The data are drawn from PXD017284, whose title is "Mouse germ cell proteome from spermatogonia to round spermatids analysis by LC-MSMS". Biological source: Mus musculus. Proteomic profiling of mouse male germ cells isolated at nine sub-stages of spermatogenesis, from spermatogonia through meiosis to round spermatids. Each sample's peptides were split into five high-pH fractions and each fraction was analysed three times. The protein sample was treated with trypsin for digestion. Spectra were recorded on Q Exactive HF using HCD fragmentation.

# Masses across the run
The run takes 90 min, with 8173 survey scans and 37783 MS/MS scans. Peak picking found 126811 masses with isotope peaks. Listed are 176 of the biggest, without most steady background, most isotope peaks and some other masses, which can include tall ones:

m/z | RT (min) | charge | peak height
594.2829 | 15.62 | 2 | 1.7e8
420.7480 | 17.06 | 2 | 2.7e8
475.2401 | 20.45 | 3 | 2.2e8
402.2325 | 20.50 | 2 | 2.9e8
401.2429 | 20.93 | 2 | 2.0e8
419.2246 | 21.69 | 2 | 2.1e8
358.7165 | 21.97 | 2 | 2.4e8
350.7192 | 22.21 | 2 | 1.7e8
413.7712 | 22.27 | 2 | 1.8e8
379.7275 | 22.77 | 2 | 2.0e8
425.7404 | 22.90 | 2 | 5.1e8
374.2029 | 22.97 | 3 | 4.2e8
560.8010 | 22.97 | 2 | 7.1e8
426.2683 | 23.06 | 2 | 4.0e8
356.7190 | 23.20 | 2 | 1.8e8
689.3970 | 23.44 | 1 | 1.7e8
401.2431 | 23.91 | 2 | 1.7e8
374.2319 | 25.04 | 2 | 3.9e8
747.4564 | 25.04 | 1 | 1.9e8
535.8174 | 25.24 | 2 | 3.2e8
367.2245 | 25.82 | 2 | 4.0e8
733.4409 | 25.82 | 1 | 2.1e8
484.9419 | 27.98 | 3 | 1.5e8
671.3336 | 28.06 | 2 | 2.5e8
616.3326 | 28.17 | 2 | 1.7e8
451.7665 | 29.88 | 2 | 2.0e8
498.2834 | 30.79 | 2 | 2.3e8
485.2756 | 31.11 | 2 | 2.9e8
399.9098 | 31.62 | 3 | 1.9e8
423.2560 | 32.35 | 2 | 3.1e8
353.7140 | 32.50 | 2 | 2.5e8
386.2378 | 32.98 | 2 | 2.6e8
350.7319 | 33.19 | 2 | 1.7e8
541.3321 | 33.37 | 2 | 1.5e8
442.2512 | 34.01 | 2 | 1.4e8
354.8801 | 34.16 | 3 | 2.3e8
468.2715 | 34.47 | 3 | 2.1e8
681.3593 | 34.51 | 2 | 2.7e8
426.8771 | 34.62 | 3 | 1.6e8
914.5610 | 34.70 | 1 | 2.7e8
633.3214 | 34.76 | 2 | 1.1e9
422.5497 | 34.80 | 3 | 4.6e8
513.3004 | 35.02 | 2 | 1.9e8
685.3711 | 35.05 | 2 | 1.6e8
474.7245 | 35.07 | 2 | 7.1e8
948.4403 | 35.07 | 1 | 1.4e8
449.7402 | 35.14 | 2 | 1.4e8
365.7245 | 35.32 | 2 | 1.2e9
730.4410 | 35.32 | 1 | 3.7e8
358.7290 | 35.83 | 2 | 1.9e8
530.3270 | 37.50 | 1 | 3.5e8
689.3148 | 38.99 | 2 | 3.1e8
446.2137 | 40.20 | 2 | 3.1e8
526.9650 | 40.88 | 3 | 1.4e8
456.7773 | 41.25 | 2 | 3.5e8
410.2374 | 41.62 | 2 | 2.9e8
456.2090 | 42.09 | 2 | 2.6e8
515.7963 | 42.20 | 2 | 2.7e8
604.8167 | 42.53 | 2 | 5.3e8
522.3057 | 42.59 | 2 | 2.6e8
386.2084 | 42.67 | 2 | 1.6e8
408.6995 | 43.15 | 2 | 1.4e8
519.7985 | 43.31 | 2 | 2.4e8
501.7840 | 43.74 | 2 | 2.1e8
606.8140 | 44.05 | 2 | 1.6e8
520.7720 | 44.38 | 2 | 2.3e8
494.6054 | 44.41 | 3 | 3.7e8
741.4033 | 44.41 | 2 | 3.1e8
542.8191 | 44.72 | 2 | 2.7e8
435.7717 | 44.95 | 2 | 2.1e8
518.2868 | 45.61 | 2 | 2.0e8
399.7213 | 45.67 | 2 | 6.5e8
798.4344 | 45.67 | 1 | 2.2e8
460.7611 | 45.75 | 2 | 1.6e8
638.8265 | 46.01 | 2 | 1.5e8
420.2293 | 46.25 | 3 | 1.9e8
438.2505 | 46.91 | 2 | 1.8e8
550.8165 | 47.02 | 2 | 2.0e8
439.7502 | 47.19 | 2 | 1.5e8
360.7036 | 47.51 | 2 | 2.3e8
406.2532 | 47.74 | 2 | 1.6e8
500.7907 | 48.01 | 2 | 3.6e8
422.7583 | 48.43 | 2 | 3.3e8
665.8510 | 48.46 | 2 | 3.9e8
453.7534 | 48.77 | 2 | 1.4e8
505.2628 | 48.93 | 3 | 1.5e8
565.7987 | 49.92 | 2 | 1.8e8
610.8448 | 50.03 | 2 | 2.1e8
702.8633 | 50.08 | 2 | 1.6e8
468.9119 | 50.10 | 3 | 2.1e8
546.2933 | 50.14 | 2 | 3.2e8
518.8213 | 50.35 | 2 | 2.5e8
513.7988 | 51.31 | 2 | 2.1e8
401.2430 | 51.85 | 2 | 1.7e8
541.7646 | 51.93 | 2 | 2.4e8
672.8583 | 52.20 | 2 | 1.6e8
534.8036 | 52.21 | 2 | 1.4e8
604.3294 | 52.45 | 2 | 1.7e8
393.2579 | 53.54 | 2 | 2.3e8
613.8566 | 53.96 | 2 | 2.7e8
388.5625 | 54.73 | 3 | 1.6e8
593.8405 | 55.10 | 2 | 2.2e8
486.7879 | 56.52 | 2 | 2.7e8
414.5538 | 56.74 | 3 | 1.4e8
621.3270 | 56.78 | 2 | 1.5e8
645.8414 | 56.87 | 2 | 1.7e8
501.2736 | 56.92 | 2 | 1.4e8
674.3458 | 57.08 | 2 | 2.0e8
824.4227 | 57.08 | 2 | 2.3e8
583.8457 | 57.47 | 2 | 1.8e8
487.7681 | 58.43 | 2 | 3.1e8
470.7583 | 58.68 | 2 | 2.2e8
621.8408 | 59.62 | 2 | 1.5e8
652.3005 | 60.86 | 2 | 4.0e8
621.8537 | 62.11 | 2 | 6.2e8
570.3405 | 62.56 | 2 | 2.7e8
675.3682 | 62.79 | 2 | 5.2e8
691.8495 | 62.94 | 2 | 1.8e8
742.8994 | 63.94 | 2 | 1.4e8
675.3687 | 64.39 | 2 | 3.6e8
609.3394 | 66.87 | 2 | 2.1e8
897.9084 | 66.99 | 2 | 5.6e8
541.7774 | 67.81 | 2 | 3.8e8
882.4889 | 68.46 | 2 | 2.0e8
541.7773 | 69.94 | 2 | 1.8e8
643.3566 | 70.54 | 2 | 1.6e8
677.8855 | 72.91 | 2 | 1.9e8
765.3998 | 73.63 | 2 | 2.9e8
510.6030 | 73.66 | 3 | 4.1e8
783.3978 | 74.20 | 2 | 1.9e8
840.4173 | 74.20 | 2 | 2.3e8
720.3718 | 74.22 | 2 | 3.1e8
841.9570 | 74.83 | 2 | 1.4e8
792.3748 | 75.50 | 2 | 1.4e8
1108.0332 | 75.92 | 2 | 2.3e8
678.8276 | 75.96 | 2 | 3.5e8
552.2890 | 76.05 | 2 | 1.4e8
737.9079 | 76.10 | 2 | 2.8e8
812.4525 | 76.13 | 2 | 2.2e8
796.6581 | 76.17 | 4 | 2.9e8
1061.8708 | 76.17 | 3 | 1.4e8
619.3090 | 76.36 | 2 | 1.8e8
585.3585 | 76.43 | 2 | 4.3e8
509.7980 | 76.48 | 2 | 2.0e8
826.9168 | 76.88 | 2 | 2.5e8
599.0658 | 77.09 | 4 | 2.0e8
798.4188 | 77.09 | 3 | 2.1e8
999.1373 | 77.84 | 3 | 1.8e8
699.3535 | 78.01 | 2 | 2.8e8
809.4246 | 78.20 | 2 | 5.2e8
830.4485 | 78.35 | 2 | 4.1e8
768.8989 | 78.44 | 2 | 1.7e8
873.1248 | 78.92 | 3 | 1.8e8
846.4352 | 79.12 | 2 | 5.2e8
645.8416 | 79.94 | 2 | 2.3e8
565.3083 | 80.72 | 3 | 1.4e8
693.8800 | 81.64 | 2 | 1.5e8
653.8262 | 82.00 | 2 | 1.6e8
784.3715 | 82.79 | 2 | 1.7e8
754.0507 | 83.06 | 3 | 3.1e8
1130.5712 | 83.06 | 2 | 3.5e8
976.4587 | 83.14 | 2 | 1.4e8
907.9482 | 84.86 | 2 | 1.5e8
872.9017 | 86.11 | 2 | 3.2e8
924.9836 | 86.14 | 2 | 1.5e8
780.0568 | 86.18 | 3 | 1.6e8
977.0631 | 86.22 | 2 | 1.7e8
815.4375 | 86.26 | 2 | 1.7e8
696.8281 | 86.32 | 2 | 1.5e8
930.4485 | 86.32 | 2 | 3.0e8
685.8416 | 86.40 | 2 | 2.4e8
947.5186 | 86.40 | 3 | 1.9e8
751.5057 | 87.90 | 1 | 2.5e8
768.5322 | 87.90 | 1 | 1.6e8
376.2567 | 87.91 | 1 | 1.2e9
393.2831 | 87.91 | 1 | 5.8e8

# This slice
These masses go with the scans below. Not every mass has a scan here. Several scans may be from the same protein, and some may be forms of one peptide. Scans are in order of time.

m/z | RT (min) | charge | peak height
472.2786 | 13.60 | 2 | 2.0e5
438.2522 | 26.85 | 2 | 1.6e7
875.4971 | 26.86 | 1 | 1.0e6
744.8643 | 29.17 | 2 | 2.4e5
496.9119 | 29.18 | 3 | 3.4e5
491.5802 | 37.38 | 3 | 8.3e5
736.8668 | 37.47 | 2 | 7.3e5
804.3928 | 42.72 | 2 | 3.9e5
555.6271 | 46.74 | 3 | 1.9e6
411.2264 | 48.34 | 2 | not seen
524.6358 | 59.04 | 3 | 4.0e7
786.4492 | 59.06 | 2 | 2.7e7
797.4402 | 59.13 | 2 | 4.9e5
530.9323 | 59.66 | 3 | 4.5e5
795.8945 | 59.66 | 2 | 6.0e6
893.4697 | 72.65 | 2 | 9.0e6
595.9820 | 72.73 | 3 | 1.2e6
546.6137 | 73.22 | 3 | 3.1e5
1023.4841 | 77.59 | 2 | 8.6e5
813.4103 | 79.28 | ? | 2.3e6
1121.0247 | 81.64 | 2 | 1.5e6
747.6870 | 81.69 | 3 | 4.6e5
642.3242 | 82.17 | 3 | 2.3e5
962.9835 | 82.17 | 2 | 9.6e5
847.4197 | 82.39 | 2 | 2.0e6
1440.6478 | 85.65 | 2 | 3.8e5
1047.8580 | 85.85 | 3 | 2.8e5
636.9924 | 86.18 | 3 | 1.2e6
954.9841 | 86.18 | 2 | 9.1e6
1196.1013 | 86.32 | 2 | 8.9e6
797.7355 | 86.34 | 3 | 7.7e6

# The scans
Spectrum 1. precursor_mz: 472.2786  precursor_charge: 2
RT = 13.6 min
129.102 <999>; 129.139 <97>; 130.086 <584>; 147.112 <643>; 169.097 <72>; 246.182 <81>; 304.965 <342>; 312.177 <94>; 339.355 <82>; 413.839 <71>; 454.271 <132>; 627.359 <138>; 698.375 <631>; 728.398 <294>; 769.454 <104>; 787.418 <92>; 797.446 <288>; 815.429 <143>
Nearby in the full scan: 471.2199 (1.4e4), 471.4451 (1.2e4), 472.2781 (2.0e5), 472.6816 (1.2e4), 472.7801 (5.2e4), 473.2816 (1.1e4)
What each peak is: 147.112 -> y1; 246.182 -> y2; 698.375 -> b6; 797.446 -> b7; 129.102 -> y1-H2O; 130.086 -> y1-NH3; 769.454 -> a7
Best hit: KDINNIVK
Estimated probability: 0.40
Lower-ranked matches: nothing close
Protein: COP9 signalosome complex subunit 7b (Cops7b, Q8BV13), if the peptide is right

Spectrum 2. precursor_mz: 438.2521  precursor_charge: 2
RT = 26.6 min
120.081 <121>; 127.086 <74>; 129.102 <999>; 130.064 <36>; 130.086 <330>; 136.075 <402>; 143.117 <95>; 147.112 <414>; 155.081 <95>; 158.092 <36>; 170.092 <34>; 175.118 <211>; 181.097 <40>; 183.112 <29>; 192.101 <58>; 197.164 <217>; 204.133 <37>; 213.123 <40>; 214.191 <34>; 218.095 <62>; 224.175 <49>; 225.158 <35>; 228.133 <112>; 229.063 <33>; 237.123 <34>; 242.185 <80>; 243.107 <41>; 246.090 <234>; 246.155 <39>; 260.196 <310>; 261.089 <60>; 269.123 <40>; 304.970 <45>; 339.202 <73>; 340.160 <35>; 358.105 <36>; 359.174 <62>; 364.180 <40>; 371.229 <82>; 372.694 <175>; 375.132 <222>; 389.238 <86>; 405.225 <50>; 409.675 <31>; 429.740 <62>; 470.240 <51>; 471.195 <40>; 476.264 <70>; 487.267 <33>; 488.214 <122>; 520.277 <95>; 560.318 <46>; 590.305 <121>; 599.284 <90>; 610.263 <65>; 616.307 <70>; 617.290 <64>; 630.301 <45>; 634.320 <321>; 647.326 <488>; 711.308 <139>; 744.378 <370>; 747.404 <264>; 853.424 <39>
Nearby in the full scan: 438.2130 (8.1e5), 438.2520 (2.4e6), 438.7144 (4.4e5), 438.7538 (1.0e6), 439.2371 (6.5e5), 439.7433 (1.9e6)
What each peak is: 147.112 -> y1; 260.196 -> y2; 389.238 -> y3; 520.277 -> y4; 634.320 -> y5; 747.404 -> y6; 242.185 -> b2; 487.267 -> b4; 616.307 -> b5; 129.102 -> y1-H2O; 130.086 -> y1-NH3; 371.229 -> y3-H2O; 617.290 -> y5-NH3; 224.175 -> b2-H2O; 225.158 -> b2-NH3; 339.202 -> b3-NH3; 470.240 -> b4-NH3; 599.284 -> b5-NH3; 214.191 -> a2; 429.740 -> prec-NH3++; 359.174 -> int. INM; 375.132 -> int. NME; 488.214 -> int. INME
Best hit: KINMELK
Estimated probability: 0.95
Lower-ranked matches: nothing close
Protein: Acidic leucine-rich nuclear phosphoprotein 32 family member E (Anp32e, P97822) (or a close relative)

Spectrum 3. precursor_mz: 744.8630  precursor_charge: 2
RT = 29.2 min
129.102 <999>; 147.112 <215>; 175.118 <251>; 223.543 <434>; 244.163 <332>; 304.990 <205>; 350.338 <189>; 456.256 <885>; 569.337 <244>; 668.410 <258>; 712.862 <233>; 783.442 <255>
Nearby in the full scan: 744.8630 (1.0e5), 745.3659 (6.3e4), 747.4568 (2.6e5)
What each peak is: 175.118 -> y1; 456.256 -> y4; 569.337 -> y5; 668.410 -> y6; 783.442 -> y7
Best hit: KAQM[Oxidation]C[Carbamidomethyl]ADVLPSPR
Estimated probability: 0.90
Lower-ranked matches: nothing close
Protein: DNA topoisomerase 2-alpha (Top2a, Q01320)

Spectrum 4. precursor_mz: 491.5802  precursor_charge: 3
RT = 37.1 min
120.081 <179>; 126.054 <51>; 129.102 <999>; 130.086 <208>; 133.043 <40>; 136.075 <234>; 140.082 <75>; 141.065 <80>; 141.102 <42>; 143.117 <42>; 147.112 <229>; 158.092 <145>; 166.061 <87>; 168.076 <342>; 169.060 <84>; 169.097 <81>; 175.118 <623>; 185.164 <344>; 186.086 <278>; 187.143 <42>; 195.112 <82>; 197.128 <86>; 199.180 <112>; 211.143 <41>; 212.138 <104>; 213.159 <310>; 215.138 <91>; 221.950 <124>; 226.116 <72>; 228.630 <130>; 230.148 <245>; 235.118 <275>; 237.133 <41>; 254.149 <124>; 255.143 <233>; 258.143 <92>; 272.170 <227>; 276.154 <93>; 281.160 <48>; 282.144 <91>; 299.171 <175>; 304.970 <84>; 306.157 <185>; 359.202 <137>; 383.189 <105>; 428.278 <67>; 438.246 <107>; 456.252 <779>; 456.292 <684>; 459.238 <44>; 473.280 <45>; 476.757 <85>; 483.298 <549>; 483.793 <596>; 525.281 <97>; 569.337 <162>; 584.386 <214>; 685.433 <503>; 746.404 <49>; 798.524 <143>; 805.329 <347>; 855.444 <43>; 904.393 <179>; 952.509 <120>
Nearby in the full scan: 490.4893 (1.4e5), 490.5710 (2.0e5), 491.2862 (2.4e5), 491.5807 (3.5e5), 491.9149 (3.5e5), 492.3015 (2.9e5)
Relative to scan 3, the neutral mass is about 15.99 Da lighter. Shared peaks include scan 3's y1, y4 and y5.
What each peak is: 175.118 -> y1; 272.170 -> y2; 359.202 -> y3; 456.252 -> y4; 228.630 -> y4++; 569.337 -> y5; 459.238 -> b4; 805.329 -> b7; 904.393 -> b8; 158.092 -> y1-NH3; 255.143 -> y2-NH3; 438.246 -> y4-H2O; 282.144 -> int. PSP; 133.043 -> immonium C(cam)
Best hit: KAQMC[Carbamidomethyl]ADVLPSPR
Estimated probability: 0.99
Lower-ranked matches: nothing close
Protein: DNA topoisomerase 2-alpha (Top2a, Q01320)

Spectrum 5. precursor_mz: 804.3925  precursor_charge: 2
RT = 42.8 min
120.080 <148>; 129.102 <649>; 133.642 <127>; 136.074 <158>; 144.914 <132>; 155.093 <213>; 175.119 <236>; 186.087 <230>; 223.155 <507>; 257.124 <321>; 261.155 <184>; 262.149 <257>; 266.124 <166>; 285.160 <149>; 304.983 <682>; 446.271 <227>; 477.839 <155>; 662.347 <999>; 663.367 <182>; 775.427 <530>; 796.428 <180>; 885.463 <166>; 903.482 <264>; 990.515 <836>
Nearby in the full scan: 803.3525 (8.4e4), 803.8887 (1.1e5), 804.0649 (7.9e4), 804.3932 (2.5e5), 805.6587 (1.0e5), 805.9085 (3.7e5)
What each peak is: 175.119 -> y1; 262.149 -> y2; 446.271 -> y4; 662.347 -> y6; 775.427 -> y7; 903.482 -> y8; 990.515 -> y9; 285.160 -> b4; 885.463 -> y8-H2O; 186.087 -> int. AN; 257.124 -> int. AGGA
Best hit: VAGGANM[Oxidation]SQISEALSR at M+1
Estimated probability: 0.99
Lower-ranked matches: nothing close
Protein: Protein zyg-11 homolog A (Zyg11a, A2BFL2)

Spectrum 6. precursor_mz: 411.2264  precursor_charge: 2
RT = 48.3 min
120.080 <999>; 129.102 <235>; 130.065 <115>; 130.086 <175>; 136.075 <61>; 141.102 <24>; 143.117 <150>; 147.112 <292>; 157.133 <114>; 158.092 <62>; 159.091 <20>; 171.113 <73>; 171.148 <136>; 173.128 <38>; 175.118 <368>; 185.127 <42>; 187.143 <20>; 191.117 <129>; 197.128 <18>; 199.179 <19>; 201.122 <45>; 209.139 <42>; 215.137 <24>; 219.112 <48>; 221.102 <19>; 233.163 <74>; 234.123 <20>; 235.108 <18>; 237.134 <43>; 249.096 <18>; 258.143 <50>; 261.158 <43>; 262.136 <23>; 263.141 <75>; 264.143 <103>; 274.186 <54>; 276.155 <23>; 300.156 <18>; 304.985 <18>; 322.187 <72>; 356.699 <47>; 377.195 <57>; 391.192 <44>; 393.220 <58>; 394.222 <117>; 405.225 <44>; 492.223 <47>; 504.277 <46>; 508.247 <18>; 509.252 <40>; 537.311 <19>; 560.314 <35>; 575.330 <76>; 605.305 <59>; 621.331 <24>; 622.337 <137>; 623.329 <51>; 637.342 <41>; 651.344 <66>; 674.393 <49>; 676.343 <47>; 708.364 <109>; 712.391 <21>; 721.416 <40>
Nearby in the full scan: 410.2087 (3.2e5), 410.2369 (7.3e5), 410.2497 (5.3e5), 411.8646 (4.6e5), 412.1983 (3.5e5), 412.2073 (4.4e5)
What each peak is: 175.118 -> y1; 391.192 -> y3; 504.277 -> y4; 651.344 -> y5; 708.364 -> y6; 171.113 -> b2; 158.092 -> y1-NH3; 143.117 -> a2; 120.080 -> immonium F
Best hit: LGFLSER
Estimated probability: 0.80
Lower-ranked matches: LGFETVR - 0.05
Protein: DNA polymerase zeta catalytic subunit (Rev3l, Q61493), if the peptide is right

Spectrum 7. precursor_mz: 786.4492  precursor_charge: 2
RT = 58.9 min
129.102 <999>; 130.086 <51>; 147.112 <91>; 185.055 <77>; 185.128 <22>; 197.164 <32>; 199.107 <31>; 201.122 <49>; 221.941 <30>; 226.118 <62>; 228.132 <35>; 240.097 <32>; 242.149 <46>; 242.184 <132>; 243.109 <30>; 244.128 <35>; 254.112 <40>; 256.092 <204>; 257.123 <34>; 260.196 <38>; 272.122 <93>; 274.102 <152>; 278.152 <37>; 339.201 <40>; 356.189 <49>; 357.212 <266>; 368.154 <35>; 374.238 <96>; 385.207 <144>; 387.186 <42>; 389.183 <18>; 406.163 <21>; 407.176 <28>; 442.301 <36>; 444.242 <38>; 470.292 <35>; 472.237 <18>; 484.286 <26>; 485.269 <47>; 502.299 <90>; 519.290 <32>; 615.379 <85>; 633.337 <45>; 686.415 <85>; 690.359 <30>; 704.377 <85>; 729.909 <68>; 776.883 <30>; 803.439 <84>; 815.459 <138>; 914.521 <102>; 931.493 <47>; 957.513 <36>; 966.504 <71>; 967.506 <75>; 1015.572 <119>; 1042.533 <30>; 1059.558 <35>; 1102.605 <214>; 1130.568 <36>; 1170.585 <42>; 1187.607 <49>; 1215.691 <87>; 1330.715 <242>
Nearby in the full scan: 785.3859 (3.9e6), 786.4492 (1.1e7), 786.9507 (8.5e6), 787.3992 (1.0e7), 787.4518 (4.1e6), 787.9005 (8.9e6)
What each peak is: 147.112 -> y1; 260.196 -> y2; 374.238 -> y3; 502.299 -> y4; 615.379 -> y5; 686.415 -> y6; 815.459 -> y7; 914.521 -> y8; 1015.572 -> y9; 1102.605 -> y10; 1215.691 -> y11; 1330.715 -> y12; 729.909 -> y13++; 242.184 -> b2; 357.212 -> b3; 470.292 -> b4; 957.513 -> b9; 129.102 -> y1-H2O; 130.086 -> y1-NH3; 484.286 -> y4-H2O; 485.269 -> y4-NH3; 339.201 -> b3-H2O; 442.301 -> a4; 356.189 -> int. LQN; 444.242 -> int. KDLS
Best hit: IKDLSTVEALQNLK
Estimated probability: 0.99
Lower-ranked matches: nothing close
Protein: Acidic leucine-rich nuclear phosphoprotein 32 family member E (Anp32e, P97822)
Further peaks fit a co-eluting peptide: DSAIQQQVANLQMK (2+), giving 274.102 -> b3; 278.152 -> y2; 387.186 -> b4; 519.290 -> y4; 633.337 -> y5; 704.377 -> y6; 803.439 -> y7; 931.493 -> y8; 1059.558 -> y9; 1187.607 -> y10

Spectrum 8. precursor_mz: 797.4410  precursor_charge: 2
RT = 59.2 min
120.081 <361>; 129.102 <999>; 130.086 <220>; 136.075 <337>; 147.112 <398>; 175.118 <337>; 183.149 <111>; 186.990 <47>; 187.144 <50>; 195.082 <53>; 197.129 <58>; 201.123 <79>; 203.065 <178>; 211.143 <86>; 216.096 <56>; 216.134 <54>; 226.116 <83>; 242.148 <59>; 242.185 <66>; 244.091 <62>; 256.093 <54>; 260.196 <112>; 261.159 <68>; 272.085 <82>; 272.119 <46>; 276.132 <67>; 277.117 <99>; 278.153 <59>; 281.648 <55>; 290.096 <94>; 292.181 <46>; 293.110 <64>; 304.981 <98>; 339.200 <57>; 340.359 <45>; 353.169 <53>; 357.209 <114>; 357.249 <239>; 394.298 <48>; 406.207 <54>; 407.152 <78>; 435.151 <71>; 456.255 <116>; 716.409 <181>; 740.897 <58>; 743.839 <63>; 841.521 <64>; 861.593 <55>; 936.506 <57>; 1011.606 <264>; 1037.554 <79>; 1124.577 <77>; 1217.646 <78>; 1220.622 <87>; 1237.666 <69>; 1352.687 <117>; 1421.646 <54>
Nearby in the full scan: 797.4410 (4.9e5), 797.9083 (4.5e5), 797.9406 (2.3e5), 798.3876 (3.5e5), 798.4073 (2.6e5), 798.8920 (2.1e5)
Relative to scan 7, this peptide measures about 21.98 Da heavier. Shared peaks include that scan's b2, b3, y1 and y2. Shifted by that mass: scan 7's y8 to 936.506, y9 to 1037.554, y10 to 1124.577, y11 to 1237.666, y12 to 1352.687.
What each peak is: 147.112 -> y1; 260.196 -> y2; 936.506 -> y8; 1037.554 -> y9; 1124.577 -> y10; 1237.666 -> y11; 1352.687 -> y12; 740.897 -> y13++; 242.185 -> b2; 357.209 -> b3; 1220.622 -> b11; 129.102 -> y1-H2O; 130.086 -> y1-NH3; 339.200 -> b3-H2O
Best hit: IKDLSTVEALQNLK, carrying a sodium ion in place of a proton (+21.982 Da) at an undetermined site
Estimated probability: 0.90
Lower-ranked matches: nothing close
Protein: Acidic leucine-rich nuclear phosphoprotein 32 family member E (Anp32e, P97822)

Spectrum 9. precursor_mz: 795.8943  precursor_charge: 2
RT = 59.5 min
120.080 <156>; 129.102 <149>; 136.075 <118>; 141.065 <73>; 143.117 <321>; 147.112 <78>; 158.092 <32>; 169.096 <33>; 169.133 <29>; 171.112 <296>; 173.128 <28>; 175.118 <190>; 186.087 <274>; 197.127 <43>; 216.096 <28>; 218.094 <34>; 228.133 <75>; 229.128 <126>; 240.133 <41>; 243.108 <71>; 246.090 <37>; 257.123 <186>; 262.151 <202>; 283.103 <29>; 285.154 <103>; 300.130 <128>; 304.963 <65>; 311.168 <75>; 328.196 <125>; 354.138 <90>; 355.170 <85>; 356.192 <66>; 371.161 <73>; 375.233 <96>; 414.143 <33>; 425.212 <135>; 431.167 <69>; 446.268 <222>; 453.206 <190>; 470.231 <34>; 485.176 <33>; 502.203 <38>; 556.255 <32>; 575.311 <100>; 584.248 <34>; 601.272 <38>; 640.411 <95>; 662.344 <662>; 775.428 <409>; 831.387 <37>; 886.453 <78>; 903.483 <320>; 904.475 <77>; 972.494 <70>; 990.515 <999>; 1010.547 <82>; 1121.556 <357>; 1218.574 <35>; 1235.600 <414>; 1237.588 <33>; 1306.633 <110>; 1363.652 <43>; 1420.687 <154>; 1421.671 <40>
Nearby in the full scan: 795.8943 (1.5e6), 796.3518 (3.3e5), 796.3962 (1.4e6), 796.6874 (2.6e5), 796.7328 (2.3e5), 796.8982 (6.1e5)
What each peak is: 175.118 -> y1; 262.151 -> y2; 375.233 -> y3; 446.268 -> y4; 575.311 -> y5; 662.344 -> y6; 775.428 -> y7; 903.483 -> y8; 990.515 -> y9; 1121.556 -> y10; 1235.600 -> y11; 1306.633 -> y12; 1363.652 -> y13; 1420.687 -> y14; 171.112 -> b2; 228.133 -> b3; 285.154 -> b4; 356.192 -> b5; 470.231 -> b6; 601.272 -> b7; 158.092 -> y1-NH3; 886.453 -> y8-NH3; 1218.574 -> y11-NH3; 453.206 -> b6-NH3; 584.248 -> b7-NH3; 143.117 -> a2; 328.196 -> a5; 186.087 -> int. AN; 216.096 -> int. SQ; 218.094 -> int. NM-CO; 243.108 -> int. GAN; 246.090 -> int. NM; 257.123 -> int. AGGA; 300.130 -> int. GGAN
Best hit: VAGGANMSQISEALSR
Estimated probability: 0.99
Lower-ranked matches: nothing close
Protein: Protein zyg-11 homolog A (Zyg11a, A2BFL2)

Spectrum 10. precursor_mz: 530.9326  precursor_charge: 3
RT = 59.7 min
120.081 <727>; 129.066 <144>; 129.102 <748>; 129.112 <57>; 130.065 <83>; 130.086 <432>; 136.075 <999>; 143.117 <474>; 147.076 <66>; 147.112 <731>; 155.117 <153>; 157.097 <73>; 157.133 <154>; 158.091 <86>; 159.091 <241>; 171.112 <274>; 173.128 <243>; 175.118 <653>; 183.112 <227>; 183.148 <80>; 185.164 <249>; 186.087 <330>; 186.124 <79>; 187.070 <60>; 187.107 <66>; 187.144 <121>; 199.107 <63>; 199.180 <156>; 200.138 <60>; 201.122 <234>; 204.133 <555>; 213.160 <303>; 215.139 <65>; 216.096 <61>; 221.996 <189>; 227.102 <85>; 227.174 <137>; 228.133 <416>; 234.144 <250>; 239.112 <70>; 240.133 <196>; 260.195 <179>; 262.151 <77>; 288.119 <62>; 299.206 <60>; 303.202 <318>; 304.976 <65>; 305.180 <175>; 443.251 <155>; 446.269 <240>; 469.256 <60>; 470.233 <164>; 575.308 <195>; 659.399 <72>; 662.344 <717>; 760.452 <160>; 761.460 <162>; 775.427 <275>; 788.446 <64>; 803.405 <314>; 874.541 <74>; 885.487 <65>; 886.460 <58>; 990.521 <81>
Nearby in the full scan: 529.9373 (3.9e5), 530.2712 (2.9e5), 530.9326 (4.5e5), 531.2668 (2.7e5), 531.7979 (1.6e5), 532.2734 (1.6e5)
The same neutral mass as scan 9, at another charge and at about the same time. Recurring here: scan 9's b6, y1, y2, y4, y5, y6, y7 and y9.
What each peak is: 175.118 -> y1; 262.151 -> y2; 446.269 -> y4; 575.308 -> y5; 662.344 -> y6; 775.427 -> y7; 990.521 -> y9; 171.112 -> b2; 228.133 -> b3; 470.233 -> b6; 158.091 -> y1-NH3; 885.487 -> y8-H2O; 886.460 -> y8-NH3; 143.117 -> a2; 200.138 -> a3; 186.087 -> int. AGG; 288.119 -> int. SEA; 129.112 -> immonium R
Best hit: VAGGANMSQISEALSR
Estimated probability: 0.99
Lower-ranked matches: nothing close
Protein: Protein zyg-11 homolog A (Zyg11a, A2BFL2)

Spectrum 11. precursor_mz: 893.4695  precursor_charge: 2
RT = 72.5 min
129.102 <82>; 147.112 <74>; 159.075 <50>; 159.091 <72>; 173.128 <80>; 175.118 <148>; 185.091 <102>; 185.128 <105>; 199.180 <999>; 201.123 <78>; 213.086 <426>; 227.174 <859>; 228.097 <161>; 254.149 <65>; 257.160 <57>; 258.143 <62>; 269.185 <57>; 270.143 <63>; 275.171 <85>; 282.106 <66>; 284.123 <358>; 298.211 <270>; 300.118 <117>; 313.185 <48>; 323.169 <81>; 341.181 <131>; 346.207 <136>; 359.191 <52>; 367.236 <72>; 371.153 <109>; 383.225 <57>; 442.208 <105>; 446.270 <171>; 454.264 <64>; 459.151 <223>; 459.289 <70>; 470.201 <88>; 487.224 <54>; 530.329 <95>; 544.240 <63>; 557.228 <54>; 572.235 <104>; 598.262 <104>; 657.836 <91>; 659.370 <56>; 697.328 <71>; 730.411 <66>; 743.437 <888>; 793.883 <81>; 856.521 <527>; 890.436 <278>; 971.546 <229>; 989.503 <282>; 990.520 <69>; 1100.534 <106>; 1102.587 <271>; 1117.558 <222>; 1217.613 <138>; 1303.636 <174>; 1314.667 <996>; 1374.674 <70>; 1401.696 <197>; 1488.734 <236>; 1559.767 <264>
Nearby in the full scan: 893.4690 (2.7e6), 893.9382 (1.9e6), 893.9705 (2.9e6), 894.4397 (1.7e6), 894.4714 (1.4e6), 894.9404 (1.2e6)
What each peak is: 175.118 -> y1; 446.270 -> y4; 743.437 -> y7; 856.521 -> y8; 971.546 -> y9; 1102.587 -> y10; 1217.613 -> y11; 1314.667 -> y12; 657.836 -> y12++; 1401.696 -> y13; 1488.734 -> y14; 1559.767 -> y15; 227.174 -> b2; 298.211 -> b3; 367.236 -> b4-H2O; 454.264 -> b5-H2O; 199.180 -> a2; 159.075 -> int. AS; 185.091 -> int. SP; 185.128 -> int. IA; 213.086 -> int. PD; 258.143 -> int. VSA; 282.106 -> int. SPD-H2O; 300.118 -> int. SPD; 359.191 -> int. IASS; 459.151 -> int. PDMD; 572.235 -> int. PDMDL
Best hit: IIASSPDMDLPTVSALR
Estimated probability: 0.99
Lower-ranked matches: nothing close
Protein: Pyrroline-5-carboxylate reductase 2 (Pycr2, Q922Q4)
Further peaks fit a co-eluting peptide: ISPDAWQVC[Carbamidomethyl]AEALAQK (2+), giving 147.112 -> y1; 201.123 -> b2; 275.171 -> y2; 346.207 -> y3; 459.289 -> y4; 530.329 -> y5; 659.370 -> y6; 730.411 -> y7; 890.436 -> y8; 989.503 -> y9; 1117.558 -> y10; 1303.636 -> y11; 1374.674 -> y12

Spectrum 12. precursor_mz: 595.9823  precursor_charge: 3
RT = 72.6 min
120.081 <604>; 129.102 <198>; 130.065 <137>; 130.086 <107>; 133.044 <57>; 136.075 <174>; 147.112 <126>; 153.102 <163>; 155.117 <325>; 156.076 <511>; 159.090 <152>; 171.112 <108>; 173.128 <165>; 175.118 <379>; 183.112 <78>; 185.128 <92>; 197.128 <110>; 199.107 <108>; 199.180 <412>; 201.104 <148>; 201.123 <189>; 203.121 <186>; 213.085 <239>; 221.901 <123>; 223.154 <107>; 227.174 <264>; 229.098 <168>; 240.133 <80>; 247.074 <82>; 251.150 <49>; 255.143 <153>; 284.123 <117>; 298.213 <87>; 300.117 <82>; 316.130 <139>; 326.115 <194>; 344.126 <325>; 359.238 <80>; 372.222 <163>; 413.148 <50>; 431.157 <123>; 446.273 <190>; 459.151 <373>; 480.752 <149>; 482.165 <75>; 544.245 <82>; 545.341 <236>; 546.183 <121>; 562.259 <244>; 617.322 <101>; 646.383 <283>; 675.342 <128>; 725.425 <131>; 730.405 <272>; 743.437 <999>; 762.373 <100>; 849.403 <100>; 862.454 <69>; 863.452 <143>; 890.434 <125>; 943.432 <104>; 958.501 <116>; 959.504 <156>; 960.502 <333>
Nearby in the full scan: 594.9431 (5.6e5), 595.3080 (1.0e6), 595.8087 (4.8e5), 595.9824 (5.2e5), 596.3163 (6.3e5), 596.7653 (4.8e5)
Same neutral mass as scan 11, at another charge and at about the same time. Recurring here: that scan's b2, b3, y1, y4 and y7.
What each peak is: 175.118 -> y1; 359.238 -> y3; 446.273 -> y4; 545.341 -> y5; 646.383 -> y6; 743.437 -> y7; 372.222 -> y7++; 227.174 -> b2; 298.213 -> b3; 725.425 -> y7-H2O; 199.180 -> a2; 300.117 -> int. SPD; 344.126 -> int. PDM; 431.157 -> int. SPDM; 459.151 -> int. PDMD
Best hit: IIASSPDMDLPTVSALR
Estimated probability: 0.99
Lower-ranked matches: nothing close
Protein: Pyrroline-5-carboxylate reductase 2 (Pycr2, Q922Q4)

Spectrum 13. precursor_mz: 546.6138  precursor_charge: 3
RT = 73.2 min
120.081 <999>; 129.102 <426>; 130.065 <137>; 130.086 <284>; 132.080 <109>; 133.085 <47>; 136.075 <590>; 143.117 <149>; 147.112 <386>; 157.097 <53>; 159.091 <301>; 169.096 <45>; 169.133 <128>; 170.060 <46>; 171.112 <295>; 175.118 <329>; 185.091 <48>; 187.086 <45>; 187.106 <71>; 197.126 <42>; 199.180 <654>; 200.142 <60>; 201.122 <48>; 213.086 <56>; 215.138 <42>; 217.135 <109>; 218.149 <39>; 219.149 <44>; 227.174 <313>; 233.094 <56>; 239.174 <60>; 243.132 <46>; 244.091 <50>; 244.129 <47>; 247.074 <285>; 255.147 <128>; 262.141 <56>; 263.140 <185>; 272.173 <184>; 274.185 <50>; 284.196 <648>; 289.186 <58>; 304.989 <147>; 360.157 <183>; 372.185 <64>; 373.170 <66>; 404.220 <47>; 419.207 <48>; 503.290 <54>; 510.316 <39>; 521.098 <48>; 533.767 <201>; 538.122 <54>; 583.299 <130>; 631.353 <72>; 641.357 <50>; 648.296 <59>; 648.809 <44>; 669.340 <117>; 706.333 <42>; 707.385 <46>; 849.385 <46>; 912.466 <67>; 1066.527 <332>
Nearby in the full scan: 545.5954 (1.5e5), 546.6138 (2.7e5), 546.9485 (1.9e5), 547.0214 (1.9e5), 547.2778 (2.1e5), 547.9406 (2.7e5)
What each peak is: 147.112 -> y1; 218.149 -> y2; 289.186 -> y3; 707.385 -> y6; 1066.527 -> y9; 533.767 -> y9++; 583.299 -> y10++; 706.333 -> y12++; 227.174 -> b2; 129.102 -> y1-H2O; 130.086 -> y1-NH3; 201.122 -> y2-NH3; 199.180 -> a2; 360.157 -> int. LMD; 120.081 -> immonium F
Best hit: ILMDVPFDRFDAAK
Estimated probability: 0.99
Lower-ranked matches: nothing close
Protein: Protein zyg-11 homolog A (Zyg11a, A2BFL2)

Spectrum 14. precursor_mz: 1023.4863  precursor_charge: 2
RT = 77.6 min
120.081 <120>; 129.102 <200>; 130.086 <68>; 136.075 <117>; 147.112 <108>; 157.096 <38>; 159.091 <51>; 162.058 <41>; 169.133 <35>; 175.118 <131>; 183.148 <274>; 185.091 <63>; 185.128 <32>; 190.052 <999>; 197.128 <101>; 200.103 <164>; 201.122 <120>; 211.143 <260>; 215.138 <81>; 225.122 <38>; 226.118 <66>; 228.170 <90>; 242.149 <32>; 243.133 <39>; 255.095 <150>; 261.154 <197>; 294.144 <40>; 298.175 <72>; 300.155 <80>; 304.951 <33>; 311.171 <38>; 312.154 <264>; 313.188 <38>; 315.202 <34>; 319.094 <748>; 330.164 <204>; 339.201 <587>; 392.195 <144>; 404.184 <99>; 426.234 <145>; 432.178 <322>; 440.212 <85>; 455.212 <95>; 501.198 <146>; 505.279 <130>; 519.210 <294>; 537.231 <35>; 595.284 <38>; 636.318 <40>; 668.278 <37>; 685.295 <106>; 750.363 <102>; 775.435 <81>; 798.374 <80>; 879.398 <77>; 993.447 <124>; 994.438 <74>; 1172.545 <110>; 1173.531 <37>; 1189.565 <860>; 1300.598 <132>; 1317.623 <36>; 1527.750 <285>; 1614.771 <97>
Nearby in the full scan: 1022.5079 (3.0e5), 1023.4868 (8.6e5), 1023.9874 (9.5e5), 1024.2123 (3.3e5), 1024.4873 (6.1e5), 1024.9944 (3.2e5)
What each peak is: 147.112 -> y1; 261.154 -> y2; 392.195 -> y3; 505.279 -> y4; 636.318 -> y5; 750.363 -> y6; 879.398 -> y7; 993.447 -> y8; 1189.565 -> y10; 595.284 -> y10++; 1317.623 -> y11; 1527.750 -> y13; 190.052 -> b1; 319.094 -> b2; 432.178 -> b3; 519.210 -> b4; 129.102 -> y1-H2O; 130.086 -> y1-NH3; 1172.545 -> y10-NH3; 1300.598 -> y11-NH3; 255.095 -> b2-CH4SO; 455.212 -> b4-CH4SO; 501.198 -> b4-H2O; 162.058 -> a1; 404.184 -> a3; 157.096 -> int. SP-CO; 169.133 -> int. PV-CO; 183.148 -> int. PL-CO; 185.091 -> int. SP; 197.128 -> int. PV; 201.122 -> int. LS; 211.143 -> int. PL; 215.138 -> int. EL-CO; 225.122 -> int. EL-H2O; 226.118 -> int. QP; 242.149 -> int. LQ; 243.133 -> int. EL; 298.175 -> int. LSP; 311.171 -> int. PVN; 312.154 -> int. ELS-H2O; 330.164 -> int. ELS; 339.201 -> int. PLQ; 426.234 -> int. SPLQ; 440.212 -> int. PVNE; 685.295 -> int. PVNENM
Best hit: [Acetyl]-M[Oxidation]ELSPLQPVNENMLMNK
Estimated probability: 0.99
Lower-ranked matches: nothing close
Protein: DNA topoisomerase 2-alpha (Top2a, Q01320)

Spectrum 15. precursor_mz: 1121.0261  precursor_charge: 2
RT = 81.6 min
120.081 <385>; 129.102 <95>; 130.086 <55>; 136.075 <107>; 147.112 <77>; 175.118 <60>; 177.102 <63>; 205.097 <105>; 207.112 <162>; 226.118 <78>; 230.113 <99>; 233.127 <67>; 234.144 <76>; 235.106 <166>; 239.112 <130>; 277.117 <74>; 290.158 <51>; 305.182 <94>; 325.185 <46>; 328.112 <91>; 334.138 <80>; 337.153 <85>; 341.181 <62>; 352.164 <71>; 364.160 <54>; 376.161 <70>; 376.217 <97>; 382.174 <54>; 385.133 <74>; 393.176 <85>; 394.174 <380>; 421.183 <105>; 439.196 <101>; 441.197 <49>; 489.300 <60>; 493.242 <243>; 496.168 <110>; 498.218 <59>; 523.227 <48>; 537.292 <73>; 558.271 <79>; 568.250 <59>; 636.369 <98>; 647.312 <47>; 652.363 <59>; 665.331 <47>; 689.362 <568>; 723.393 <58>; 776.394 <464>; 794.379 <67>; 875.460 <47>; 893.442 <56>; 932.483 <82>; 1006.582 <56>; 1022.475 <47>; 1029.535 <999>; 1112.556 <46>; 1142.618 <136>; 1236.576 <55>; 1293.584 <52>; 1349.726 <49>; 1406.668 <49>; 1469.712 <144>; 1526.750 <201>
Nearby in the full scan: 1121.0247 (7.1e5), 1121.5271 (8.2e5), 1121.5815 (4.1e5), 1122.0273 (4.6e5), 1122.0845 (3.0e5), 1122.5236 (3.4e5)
What each peak is: 147.112 -> y1; 234.144 -> y2; 394.174 -> y3; 493.242 -> y4; 689.362 -> y6; 776.394 -> y7; 875.460 -> y8; 932.483 -> y9; 1029.535 -> y10; 1142.618 -> y11; 1469.712 -> y14; 1526.750 -> y15; 235.106 -> b2; 382.174 -> b3; 439.196 -> b4; 129.102 -> y1-H2O; 130.086 -> y1-NH3; 376.161 -> y3-H2O; 364.160 -> b3-H2O; 421.183 -> b4-H2O; 568.250 -> b5-H2O; 207.112 -> a2; 177.102 -> int. FG-CO; 205.097 -> int. FG; 277.117 -> int. FE; 328.112 -> int. PDD; 334.138 -> int. GFE; 341.181 -> int. PGVS; 352.164 -> int. FFG; 385.133 -> int. GPDD; 441.197 -> int. PDDL; 120.081 -> immonium F
Best hit: SFFGFEGPDDLPGVSPVVC[Carbamidomethyl]SK
Estimated probability: 0.99
Lower-ranked matches: nothing close
Protein: Sororin (Cdca5, Q9CPY3)

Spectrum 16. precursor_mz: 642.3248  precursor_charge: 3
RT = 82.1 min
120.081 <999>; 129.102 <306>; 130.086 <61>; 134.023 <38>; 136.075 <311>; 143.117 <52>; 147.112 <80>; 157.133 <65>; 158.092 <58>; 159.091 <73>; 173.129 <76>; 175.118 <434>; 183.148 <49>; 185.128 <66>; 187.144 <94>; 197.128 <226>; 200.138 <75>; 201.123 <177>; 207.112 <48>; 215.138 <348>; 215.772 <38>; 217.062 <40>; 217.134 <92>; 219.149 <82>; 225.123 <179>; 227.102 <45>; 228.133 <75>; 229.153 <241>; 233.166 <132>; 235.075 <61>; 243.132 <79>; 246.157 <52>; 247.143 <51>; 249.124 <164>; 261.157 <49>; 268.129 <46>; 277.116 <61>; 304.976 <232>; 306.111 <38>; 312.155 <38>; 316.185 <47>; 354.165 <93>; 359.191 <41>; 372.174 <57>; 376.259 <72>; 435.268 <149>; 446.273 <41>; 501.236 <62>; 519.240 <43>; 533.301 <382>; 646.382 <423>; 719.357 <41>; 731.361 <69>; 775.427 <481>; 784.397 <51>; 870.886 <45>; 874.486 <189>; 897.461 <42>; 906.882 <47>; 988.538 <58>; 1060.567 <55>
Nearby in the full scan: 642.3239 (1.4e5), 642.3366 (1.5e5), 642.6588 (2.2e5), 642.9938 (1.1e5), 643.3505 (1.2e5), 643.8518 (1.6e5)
What each peak is: 175.118 -> y1; 246.157 -> y2; 446.273 -> y4; 533.301 -> y5; 646.382 -> y6; 775.427 -> y7; 874.486 -> y8; 988.538 -> y9; 243.132 -> b2; 372.174 -> b3; 519.240 -> b4; 719.357 -> b6; 158.092 -> y1-NH3; 225.123 -> b2-H2O; 354.165 -> b3-H2O; 501.236 -> b4-H2O; 215.138 -> a2; 157.133 -> int. LA-CO; 173.129 -> int. LS-CO; 185.128 -> int. LA; 201.123 -> int. LS; 217.062 -> int. SM[Oxidation]-H2O; 233.166 -> int. FL-CO; 235.075 -> int. SM[Oxidation]; 249.124 -> int. EF-CO; 261.157 -> int. FL; 277.116 -> int. EF; 306.111 -> int. SM[Oxidation]A; 359.191 -> int. SSLA; 120.081 -> immonium F
Best hit: ELEFLSM[Oxidation]ANVELSSLAR
Estimated probability: 0.99
Lower-ranked matches: nothing close
Protein: Acidic leucine-rich nuclear phosphoprotein 32 family member E (Anp32e, P97822)

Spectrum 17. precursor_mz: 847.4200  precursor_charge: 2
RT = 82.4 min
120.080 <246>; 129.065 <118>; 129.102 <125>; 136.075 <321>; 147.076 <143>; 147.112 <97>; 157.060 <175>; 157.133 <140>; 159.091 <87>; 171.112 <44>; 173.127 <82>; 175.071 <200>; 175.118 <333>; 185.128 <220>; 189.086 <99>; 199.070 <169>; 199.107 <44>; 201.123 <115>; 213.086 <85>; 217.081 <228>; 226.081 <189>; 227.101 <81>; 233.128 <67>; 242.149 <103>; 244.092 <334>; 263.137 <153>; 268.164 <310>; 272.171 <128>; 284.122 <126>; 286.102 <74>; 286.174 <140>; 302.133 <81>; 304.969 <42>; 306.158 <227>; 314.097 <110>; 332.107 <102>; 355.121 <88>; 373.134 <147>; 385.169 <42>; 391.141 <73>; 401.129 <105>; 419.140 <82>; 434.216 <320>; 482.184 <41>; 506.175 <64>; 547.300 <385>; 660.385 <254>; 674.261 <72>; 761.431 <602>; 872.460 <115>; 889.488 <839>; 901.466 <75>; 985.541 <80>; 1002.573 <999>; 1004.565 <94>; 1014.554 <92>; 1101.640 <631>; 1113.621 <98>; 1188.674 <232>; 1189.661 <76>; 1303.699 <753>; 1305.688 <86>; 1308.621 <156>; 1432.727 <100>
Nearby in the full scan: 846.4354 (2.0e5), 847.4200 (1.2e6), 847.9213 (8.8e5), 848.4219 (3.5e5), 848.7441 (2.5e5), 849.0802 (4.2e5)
What each peak is: 175.118 -> y1; 306.158 -> y2; 434.216 -> y3; 547.300 -> y4; 660.385 -> y5; 761.431 -> y6; 889.488 -> y7; 1002.573 -> y8; 1101.640 -> y9; 1188.674 -> y10; 1303.699 -> y11; 175.071 -> b2; 391.141 -> b4; 506.175 -> b5; 872.460 -> y7-NH3; 985.541 -> y8-NH3; 157.060 -> b2-H2O; 244.092 -> b3-H2O; 373.134 -> b4-H2O; 674.261 -> b7-H2O; 147.076 -> a2; 189.086 -> int. SE-CO; 199.070 -> int. SE-H2O; 217.081 -> int. SE; 242.149 -> int. LQ; 284.122 -> int. N[Deamidated]SV-H2O; 302.133 -> int. N[Deamidated]SV; 314.097 -> int. SEN[Deamidated]-H2O; 332.107 -> int. SEN[Deamidated]; 419.140 -> int. SSEN[Deamidated]
Best hit: SSSEN[Deamidated]SVLQTLLQMR
Estimated probability: 0.99
Lower-ranked matches: nothing close
Protein: Small ribosomal subunit protein mS35 (Mrps35, Q8BJZ4)

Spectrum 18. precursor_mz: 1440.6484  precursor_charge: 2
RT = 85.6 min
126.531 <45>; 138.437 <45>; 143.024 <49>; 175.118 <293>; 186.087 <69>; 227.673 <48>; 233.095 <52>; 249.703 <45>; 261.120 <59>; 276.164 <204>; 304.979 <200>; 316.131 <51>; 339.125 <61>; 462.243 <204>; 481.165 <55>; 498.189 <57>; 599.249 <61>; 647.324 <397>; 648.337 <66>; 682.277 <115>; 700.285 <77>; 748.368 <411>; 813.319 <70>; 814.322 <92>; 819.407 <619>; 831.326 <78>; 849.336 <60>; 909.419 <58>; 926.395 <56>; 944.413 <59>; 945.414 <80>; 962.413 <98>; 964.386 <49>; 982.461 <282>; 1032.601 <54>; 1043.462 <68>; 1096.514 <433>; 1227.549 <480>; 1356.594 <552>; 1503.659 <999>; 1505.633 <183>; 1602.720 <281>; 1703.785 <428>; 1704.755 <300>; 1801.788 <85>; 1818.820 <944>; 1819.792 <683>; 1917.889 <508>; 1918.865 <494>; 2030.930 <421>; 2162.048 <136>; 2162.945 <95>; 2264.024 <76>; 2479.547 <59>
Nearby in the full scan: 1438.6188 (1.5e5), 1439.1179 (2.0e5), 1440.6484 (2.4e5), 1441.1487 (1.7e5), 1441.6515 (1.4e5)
What each peak is: 175.118 -> y1; 276.164 -> y2; 462.243 -> y3; 647.324 -> y5; 748.368 -> y6; 819.407 -> y7; 982.461 -> y8; 1096.514 -> y9; 1227.549 -> y10; 1356.594 -> y11; 1503.659 -> y12; 1602.720 -> y13; 1703.785 -> y14; 1818.820 -> y15; 1917.889 -> y16; 2030.930 -> y17; 849.336 -> b9; 962.413 -> b10; 1801.788 -> y15-NH3; 498.189 -> b6-H2O; 599.249 -> b7-H2O; 700.285 -> b8-H2O; 831.326 -> b9-H2O; 944.413 -> b10-H2O; 945.414 -> b10-NH3; 1043.462 -> b11-H2O; 186.087 -> int. GQ; 233.095 -> int. TM
Best hit: ADGQGSTTMLVDTVFEMNYATGQWTR at M+1
Estimated probability: 0.99
Lower-ranked matches: nothing close
Protein: Negative elongation factor A (Nelfa, Q8BG30)

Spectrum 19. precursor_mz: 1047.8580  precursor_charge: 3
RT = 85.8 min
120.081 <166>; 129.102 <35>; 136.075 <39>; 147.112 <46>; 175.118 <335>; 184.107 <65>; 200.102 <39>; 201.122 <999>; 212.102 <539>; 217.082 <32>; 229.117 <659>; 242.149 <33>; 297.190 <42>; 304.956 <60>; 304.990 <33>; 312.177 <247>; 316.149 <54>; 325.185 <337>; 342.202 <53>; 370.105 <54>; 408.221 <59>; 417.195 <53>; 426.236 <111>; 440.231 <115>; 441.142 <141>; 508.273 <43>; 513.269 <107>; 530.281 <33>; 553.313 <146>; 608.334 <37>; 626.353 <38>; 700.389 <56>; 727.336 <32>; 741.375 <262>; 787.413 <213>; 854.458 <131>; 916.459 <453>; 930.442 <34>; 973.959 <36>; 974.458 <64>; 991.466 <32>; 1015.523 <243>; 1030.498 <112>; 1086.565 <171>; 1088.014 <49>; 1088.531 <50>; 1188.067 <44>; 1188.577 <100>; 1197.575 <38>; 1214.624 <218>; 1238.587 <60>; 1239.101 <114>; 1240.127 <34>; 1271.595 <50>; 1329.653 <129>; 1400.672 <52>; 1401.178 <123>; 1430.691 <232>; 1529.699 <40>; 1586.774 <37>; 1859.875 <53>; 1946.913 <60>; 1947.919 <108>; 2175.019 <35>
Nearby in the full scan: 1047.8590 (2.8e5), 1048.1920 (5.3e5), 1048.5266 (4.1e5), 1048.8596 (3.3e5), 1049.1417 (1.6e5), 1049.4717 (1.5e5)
What each peak is: 175.118 -> y1; 312.177 -> y2; 440.231 -> y3; 553.313 -> y4; 700.389 -> y5; 787.413 -> y6; 916.459 -> y7; 1015.523 -> y8; 508.273 -> y8++; 1086.565 -> y9; 1214.624 -> y10; 1329.653 -> y11; 1430.691 -> y12; 1859.875 -> y17; 930.442 -> y17++; 1946.913 -> y18; 973.959 -> y18++; 1030.498 -> y19++; 2175.019 -> y20; 1088.014 -> y20++; 1188.067 -> y22++; 1238.587 -> y23++; 1400.672 -> y26++; 229.117 -> b2; 342.202 -> b3; 854.458 -> b8; 201.122 -> a2; 184.107 -> int. PN-CO; 200.102 -> int. QA; 212.102 -> int. PN; 217.082 -> int. TD; 242.149 -> int. LQ; 316.149 -> int. SLD; 325.185 -> int. LPN; 417.195 -> int. TSLD; 426.236 -> int. PNLT; 120.081 -> immonium F; 974.458 -> y18++ iso1; 1188.577 -> y22++ iso1; 1401.178 -> y26++ iso1; 1947.919 -> y18 iso1
Best hit: DILPNLTSLDISGGTDVTDQAVESFLQHR
Estimated probability: 0.99
Lower-ranked matches: nothing close
Protein: Protein zyg-11 homolog A (Zyg11a, A2BFL2)

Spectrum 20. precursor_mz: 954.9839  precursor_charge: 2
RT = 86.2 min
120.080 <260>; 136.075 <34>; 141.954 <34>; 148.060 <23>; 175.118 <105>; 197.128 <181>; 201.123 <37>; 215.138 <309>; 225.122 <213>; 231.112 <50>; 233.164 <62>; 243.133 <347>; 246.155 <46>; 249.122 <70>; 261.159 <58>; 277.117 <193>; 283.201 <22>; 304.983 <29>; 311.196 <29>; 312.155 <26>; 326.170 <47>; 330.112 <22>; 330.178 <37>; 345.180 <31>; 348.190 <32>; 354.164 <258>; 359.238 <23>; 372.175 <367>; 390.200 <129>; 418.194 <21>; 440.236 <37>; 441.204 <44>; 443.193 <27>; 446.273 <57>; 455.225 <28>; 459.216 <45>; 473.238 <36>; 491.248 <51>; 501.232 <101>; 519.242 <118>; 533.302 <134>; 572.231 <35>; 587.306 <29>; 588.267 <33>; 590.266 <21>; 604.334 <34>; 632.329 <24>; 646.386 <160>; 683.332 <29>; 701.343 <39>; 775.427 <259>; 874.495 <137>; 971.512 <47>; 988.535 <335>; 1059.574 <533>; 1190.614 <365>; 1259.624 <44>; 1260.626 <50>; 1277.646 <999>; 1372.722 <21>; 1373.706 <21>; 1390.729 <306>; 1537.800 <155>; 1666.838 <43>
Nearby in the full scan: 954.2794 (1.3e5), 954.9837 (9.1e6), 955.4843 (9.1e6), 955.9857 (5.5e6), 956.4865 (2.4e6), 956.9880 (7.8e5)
Relative to scan 16, the neutral mass is about 16.00 Da lighter. The peaks in common include scan 16's y1, y2, y4, y5, y6, y7, y8 and y9.
What each peak is: 175.118 -> y1; 246.155 -> y2; 359.238 -> y3; 446.273 -> y4; 533.302 -> y5; 646.386 -> y6; 775.427 -> y7; 874.495 -> y8; 988.535 -> y9; 1059.574 -> y10; 1190.614 -> y11; 1277.646 -> y12; 1390.729 -> y13; 1537.800 -> y14; 1666.838 -> y15; 243.133 -> b2; 372.175 -> b3; 519.242 -> b4; 632.329 -> b5; 971.512 -> y9-NH3; 1259.624 -> y12-H2O; 1260.626 -> y12-NH3; 1372.722 -> y13-H2O; 1373.706 -> y13-NH3; 225.122 -> b2-H2O; 354.164 -> b3-H2O; 501.232 -> b4-H2O; 701.343 -> b6-H2O; 215.138 -> a2; 491.248 -> a4; 604.334 -> a5; 201.123 -> int. LS; 233.164 -> int. FL-CO; 249.122 -> int. EF-CO; 261.159 -> int. FL; 277.117 -> int. EF; 330.178 -> int. FLS-H2O; 348.190 -> int. FLS; 390.200 -> int. LEF; 120.080 -> immonium F
Best hit: ELEFLSMANVELSSLAR
Estimated probability: 0.99
Lower-ranked matches: nothing close
Protein: Acidic leucine-rich nuclear phosphoprotein 32 family member E (Anp32e, P97822)

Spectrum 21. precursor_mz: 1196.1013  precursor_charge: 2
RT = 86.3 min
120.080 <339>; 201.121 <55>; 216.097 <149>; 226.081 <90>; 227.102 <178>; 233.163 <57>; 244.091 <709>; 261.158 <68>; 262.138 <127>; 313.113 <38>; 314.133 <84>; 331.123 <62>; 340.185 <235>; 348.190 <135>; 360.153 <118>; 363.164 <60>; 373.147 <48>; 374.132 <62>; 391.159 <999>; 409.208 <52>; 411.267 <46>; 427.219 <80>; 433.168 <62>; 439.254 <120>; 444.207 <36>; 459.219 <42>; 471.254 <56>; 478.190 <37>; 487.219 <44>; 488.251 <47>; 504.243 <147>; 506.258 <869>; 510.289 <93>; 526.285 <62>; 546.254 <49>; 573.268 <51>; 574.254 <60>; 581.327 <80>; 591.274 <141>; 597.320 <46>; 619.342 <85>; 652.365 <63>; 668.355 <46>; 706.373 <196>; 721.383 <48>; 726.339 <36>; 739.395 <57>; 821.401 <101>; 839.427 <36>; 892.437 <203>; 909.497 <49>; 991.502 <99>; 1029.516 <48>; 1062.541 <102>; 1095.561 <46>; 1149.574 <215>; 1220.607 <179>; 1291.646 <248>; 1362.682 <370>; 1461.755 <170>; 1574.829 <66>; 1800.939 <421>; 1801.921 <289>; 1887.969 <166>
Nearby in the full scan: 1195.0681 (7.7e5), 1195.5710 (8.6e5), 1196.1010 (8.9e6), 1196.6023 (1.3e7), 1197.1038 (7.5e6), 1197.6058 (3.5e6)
What each peak is: 262.138 -> y2; 409.208 -> y3; 506.258 -> y4; 619.342 -> y5; 706.373 -> y6; 821.401 -> y7; 892.437 -> y8; 991.502 -> y9; 1062.541 -> y10; 1149.574 -> y11; 1220.607 -> y12; 1291.646 -> y13; 1362.682 -> y14; 1461.755 -> y15; 1574.829 -> y16; 1800.939 -> y18; 1887.969 -> y19; 244.091 -> b2; 391.159 -> b3; 504.243 -> b4; 591.274 -> b5; 1029.516 -> b9; 488.251 -> y4-H2O; 226.081 -> b2-H2O; 373.147 -> b3-H2O; 374.132 -> b3-NH3; 487.219 -> b4-NH3; 573.268 -> b5-H2O; 574.254 -> b5-NH3; 216.097 -> a2; 363.164 -> a3; 201.121 -> int. LS; 227.102 -> int. PE; 233.163 -> int. FL-CO; 261.158 -> int. FL; 314.133 -> int. SPE; 340.185 -> int. PEL; 348.190 -> int. FLS; 360.153 -> int. PFD; 427.219 -> int. LSPE; 439.254 -> int. PELV; 510.289 -> int. PELVA; 581.327 -> int. PELVAA; 120.080 -> immonium F
Best hit: NEFLSPELVAAASAVADSLPFDK
Estimated probability: 0.99
Lower-ranked matches: nothing close
Protein: Small ribosomal subunit protein mS31 (Mrps31, Q61733)

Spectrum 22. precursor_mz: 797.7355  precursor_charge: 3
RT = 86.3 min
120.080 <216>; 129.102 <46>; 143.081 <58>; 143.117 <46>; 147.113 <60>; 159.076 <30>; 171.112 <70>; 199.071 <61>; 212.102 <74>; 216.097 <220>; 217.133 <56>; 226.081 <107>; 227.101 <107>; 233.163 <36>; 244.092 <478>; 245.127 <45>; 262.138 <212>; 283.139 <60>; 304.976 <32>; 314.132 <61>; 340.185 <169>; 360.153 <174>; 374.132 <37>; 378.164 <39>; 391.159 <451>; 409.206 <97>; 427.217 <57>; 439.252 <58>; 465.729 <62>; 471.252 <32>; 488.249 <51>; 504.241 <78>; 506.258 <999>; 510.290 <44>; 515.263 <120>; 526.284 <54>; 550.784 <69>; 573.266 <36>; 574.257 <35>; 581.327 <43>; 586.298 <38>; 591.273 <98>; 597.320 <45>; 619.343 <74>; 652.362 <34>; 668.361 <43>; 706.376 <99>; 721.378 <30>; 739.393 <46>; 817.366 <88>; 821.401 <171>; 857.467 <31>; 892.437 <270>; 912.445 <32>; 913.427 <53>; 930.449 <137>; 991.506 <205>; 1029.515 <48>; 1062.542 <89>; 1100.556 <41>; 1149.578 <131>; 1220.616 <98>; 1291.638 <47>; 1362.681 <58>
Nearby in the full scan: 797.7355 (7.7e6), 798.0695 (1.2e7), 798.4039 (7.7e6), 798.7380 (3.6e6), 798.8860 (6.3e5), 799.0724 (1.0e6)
Same neutral mass as scan 21, in a different charge state and at about the same time. Recurring here: scan 21's y7, y8, y9, y10, y11, y12, y13 and y14.
What each peak is: 147.113 -> y1; 262.138 -> y2; 409.206 -> y3; 506.258 -> y4; 619.343 -> y5; 706.376 -> y6; 821.401 -> y7; 892.437 -> y8; 991.506 -> y9; 1062.542 -> y10; 1149.578 -> y11; 1220.616 -> y12; 1291.638 -> y13; 1362.681 -> y14; 244.092 -> b2; 391.159 -> b3; 504.241 -> b4; 591.273 -> b5; 817.366 -> b7; 930.449 -> b8; 1029.515 -> b9; 1100.556 -> b10; 129.102 -> y1-H2O; 488.249 -> y4-H2O; 226.081 -> b2-H2O; 374.132 -> b3-NH3; 573.266 -> b5-H2O; 912.445 -> b8-H2O; 913.427 -> b8-NH3; 216.097 -> a2; 143.081 -> int. AA; 143.117 -> int. VA-CO; 159.076 -> int. AS; 171.112 -> int. VA; 217.133 -> int. PF-CO; 227.101 -> int. PE; 245.127 -> int. PF; 314.132 -> int. SPE; 340.185 -> int. PEL; 360.153 -> int. PFD; 427.217 -> int. LSPE; 439.252 -> int. PELV; 510.290 -> int. PELVA; 581.327 -> int. PELVAA; 120.080 -> immonium F
Best hit: NEFLSPELVAAASAVADSLPFDK
Estimated probability: 0.99
Lower-ranked matches: nothing close
Protein: Small ribosomal subunit protein mS31 (Mrps31, Q61733)

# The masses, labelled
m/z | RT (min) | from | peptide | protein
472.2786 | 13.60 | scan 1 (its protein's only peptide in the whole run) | KDINNIVK (only a guess) | Cops7b, if the peptide is right (rests on one peptide)
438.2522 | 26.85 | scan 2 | KINMELK | Anp32e (or a close relative)
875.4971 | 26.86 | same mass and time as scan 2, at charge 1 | KINMELK | Anp32e (or a close relative)
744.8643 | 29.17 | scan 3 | KAQM[Oxidation]C[Carbamidomethyl]ADVLPSPR | Top2a
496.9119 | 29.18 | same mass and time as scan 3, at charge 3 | KAQM[Oxidation]C[Carbamidomethyl]ADVLPSPR | Top2a
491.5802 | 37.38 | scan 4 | KAQMC[Carbamidomethyl]ADVLPSPR | Top2a
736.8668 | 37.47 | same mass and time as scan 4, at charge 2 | KAQMC[Carbamidomethyl]ADVLPSPR | Top2a
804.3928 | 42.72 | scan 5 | VAGGANM[Oxidation]SQISEALSR at M+1 | Zyg11a
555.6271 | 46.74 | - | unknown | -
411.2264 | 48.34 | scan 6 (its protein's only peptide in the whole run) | LGFLSER (uncertain) | Rev3l, if the peptide is right (rests on one peptide)
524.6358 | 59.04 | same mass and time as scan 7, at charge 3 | IKDLSTVEALQNLK | Anp32e
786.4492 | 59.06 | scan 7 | IKDLSTVEALQNLK | Anp32e
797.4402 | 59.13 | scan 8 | IKDLSTVEALQNLK and a sodium ion in place of a proton (+21.982 Da), position not fixed by the fragments | Anp32e
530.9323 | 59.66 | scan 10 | VAGGANMSQISEALSR | Zyg11a
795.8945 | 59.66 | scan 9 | VAGGANMSQISEALSR | Zyg11a
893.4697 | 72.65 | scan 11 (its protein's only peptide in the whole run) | IIASSPDMDLPTVSALR | Pycr2 (rests on one peptide)
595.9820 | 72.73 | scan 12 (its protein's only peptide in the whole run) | IIASSPDMDLPTVSALR | Pycr2 (rests on one peptide)
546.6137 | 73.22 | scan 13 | ILMDVPFDRFDAAK | Zyg11a
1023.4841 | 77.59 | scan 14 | [Acetyl]-M[Oxidation]ELSPLQPVNENMLMNK | Top2a
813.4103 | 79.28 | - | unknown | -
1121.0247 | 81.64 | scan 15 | SFFGFEGPDDLPGVSPVVC[Carbamidomethyl]SK | Cdca5
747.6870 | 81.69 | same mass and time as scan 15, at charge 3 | SFFGFEGPDDLPGVSPVVC[Carbamidomethyl]SK | Cdca5
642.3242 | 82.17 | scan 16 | ELEFLSM[Oxidation]ANVELSSLAR | Anp32e
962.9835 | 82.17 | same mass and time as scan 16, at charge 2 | ELEFLSM[Oxidation]ANVELSSLAR | Anp32e
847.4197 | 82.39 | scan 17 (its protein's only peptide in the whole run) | SSSEN[Deamidated]SVLQTLLQMR | Mrps35 (rests on one peptide)
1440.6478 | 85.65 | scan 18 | ADGQGSTTMLVDTVFEMNYATGQWTR at M+1 | Nelfa
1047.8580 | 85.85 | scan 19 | DILPNLTSLDISGGTDVTDQAVESFLQHR | Zyg11a
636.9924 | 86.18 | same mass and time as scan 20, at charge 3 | ELEFLSMANVELSSLAR | Anp32e
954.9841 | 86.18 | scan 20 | ELEFLSMANVELSSLAR | Anp32e
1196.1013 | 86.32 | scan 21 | NEFLSPELVAAASAVADSLPFDK | Mrps31
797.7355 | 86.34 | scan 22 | NEFLSPELVAAASAVADSLPFDK | Mrps31

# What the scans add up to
- Scans 2, 7, 8, 16 and 20: 3 peptides of Acidic leucine-rich nuclear phosphoprotein 32 family member E (Anp32e, P97822). These scans cover residues 6-12, 43-59 and 100-113 of its 260 residues. 1 of the peptides could also come from a close relative.
- Scans 3, 4 and 14: 2 peptides of DNA topoisomerase 2-alpha (Top2a, Q01320). These scans cover residues 1-17 and 1201-1213 of its 1528 residues.
- Scans 5, 9, 10, 13 and 19: 3 peptides of Protein zyg-11 homolog A (Zyg11a, A2BFL2). These scans cover residues 201-229, 256-271 and 375-388 of its 627 residues.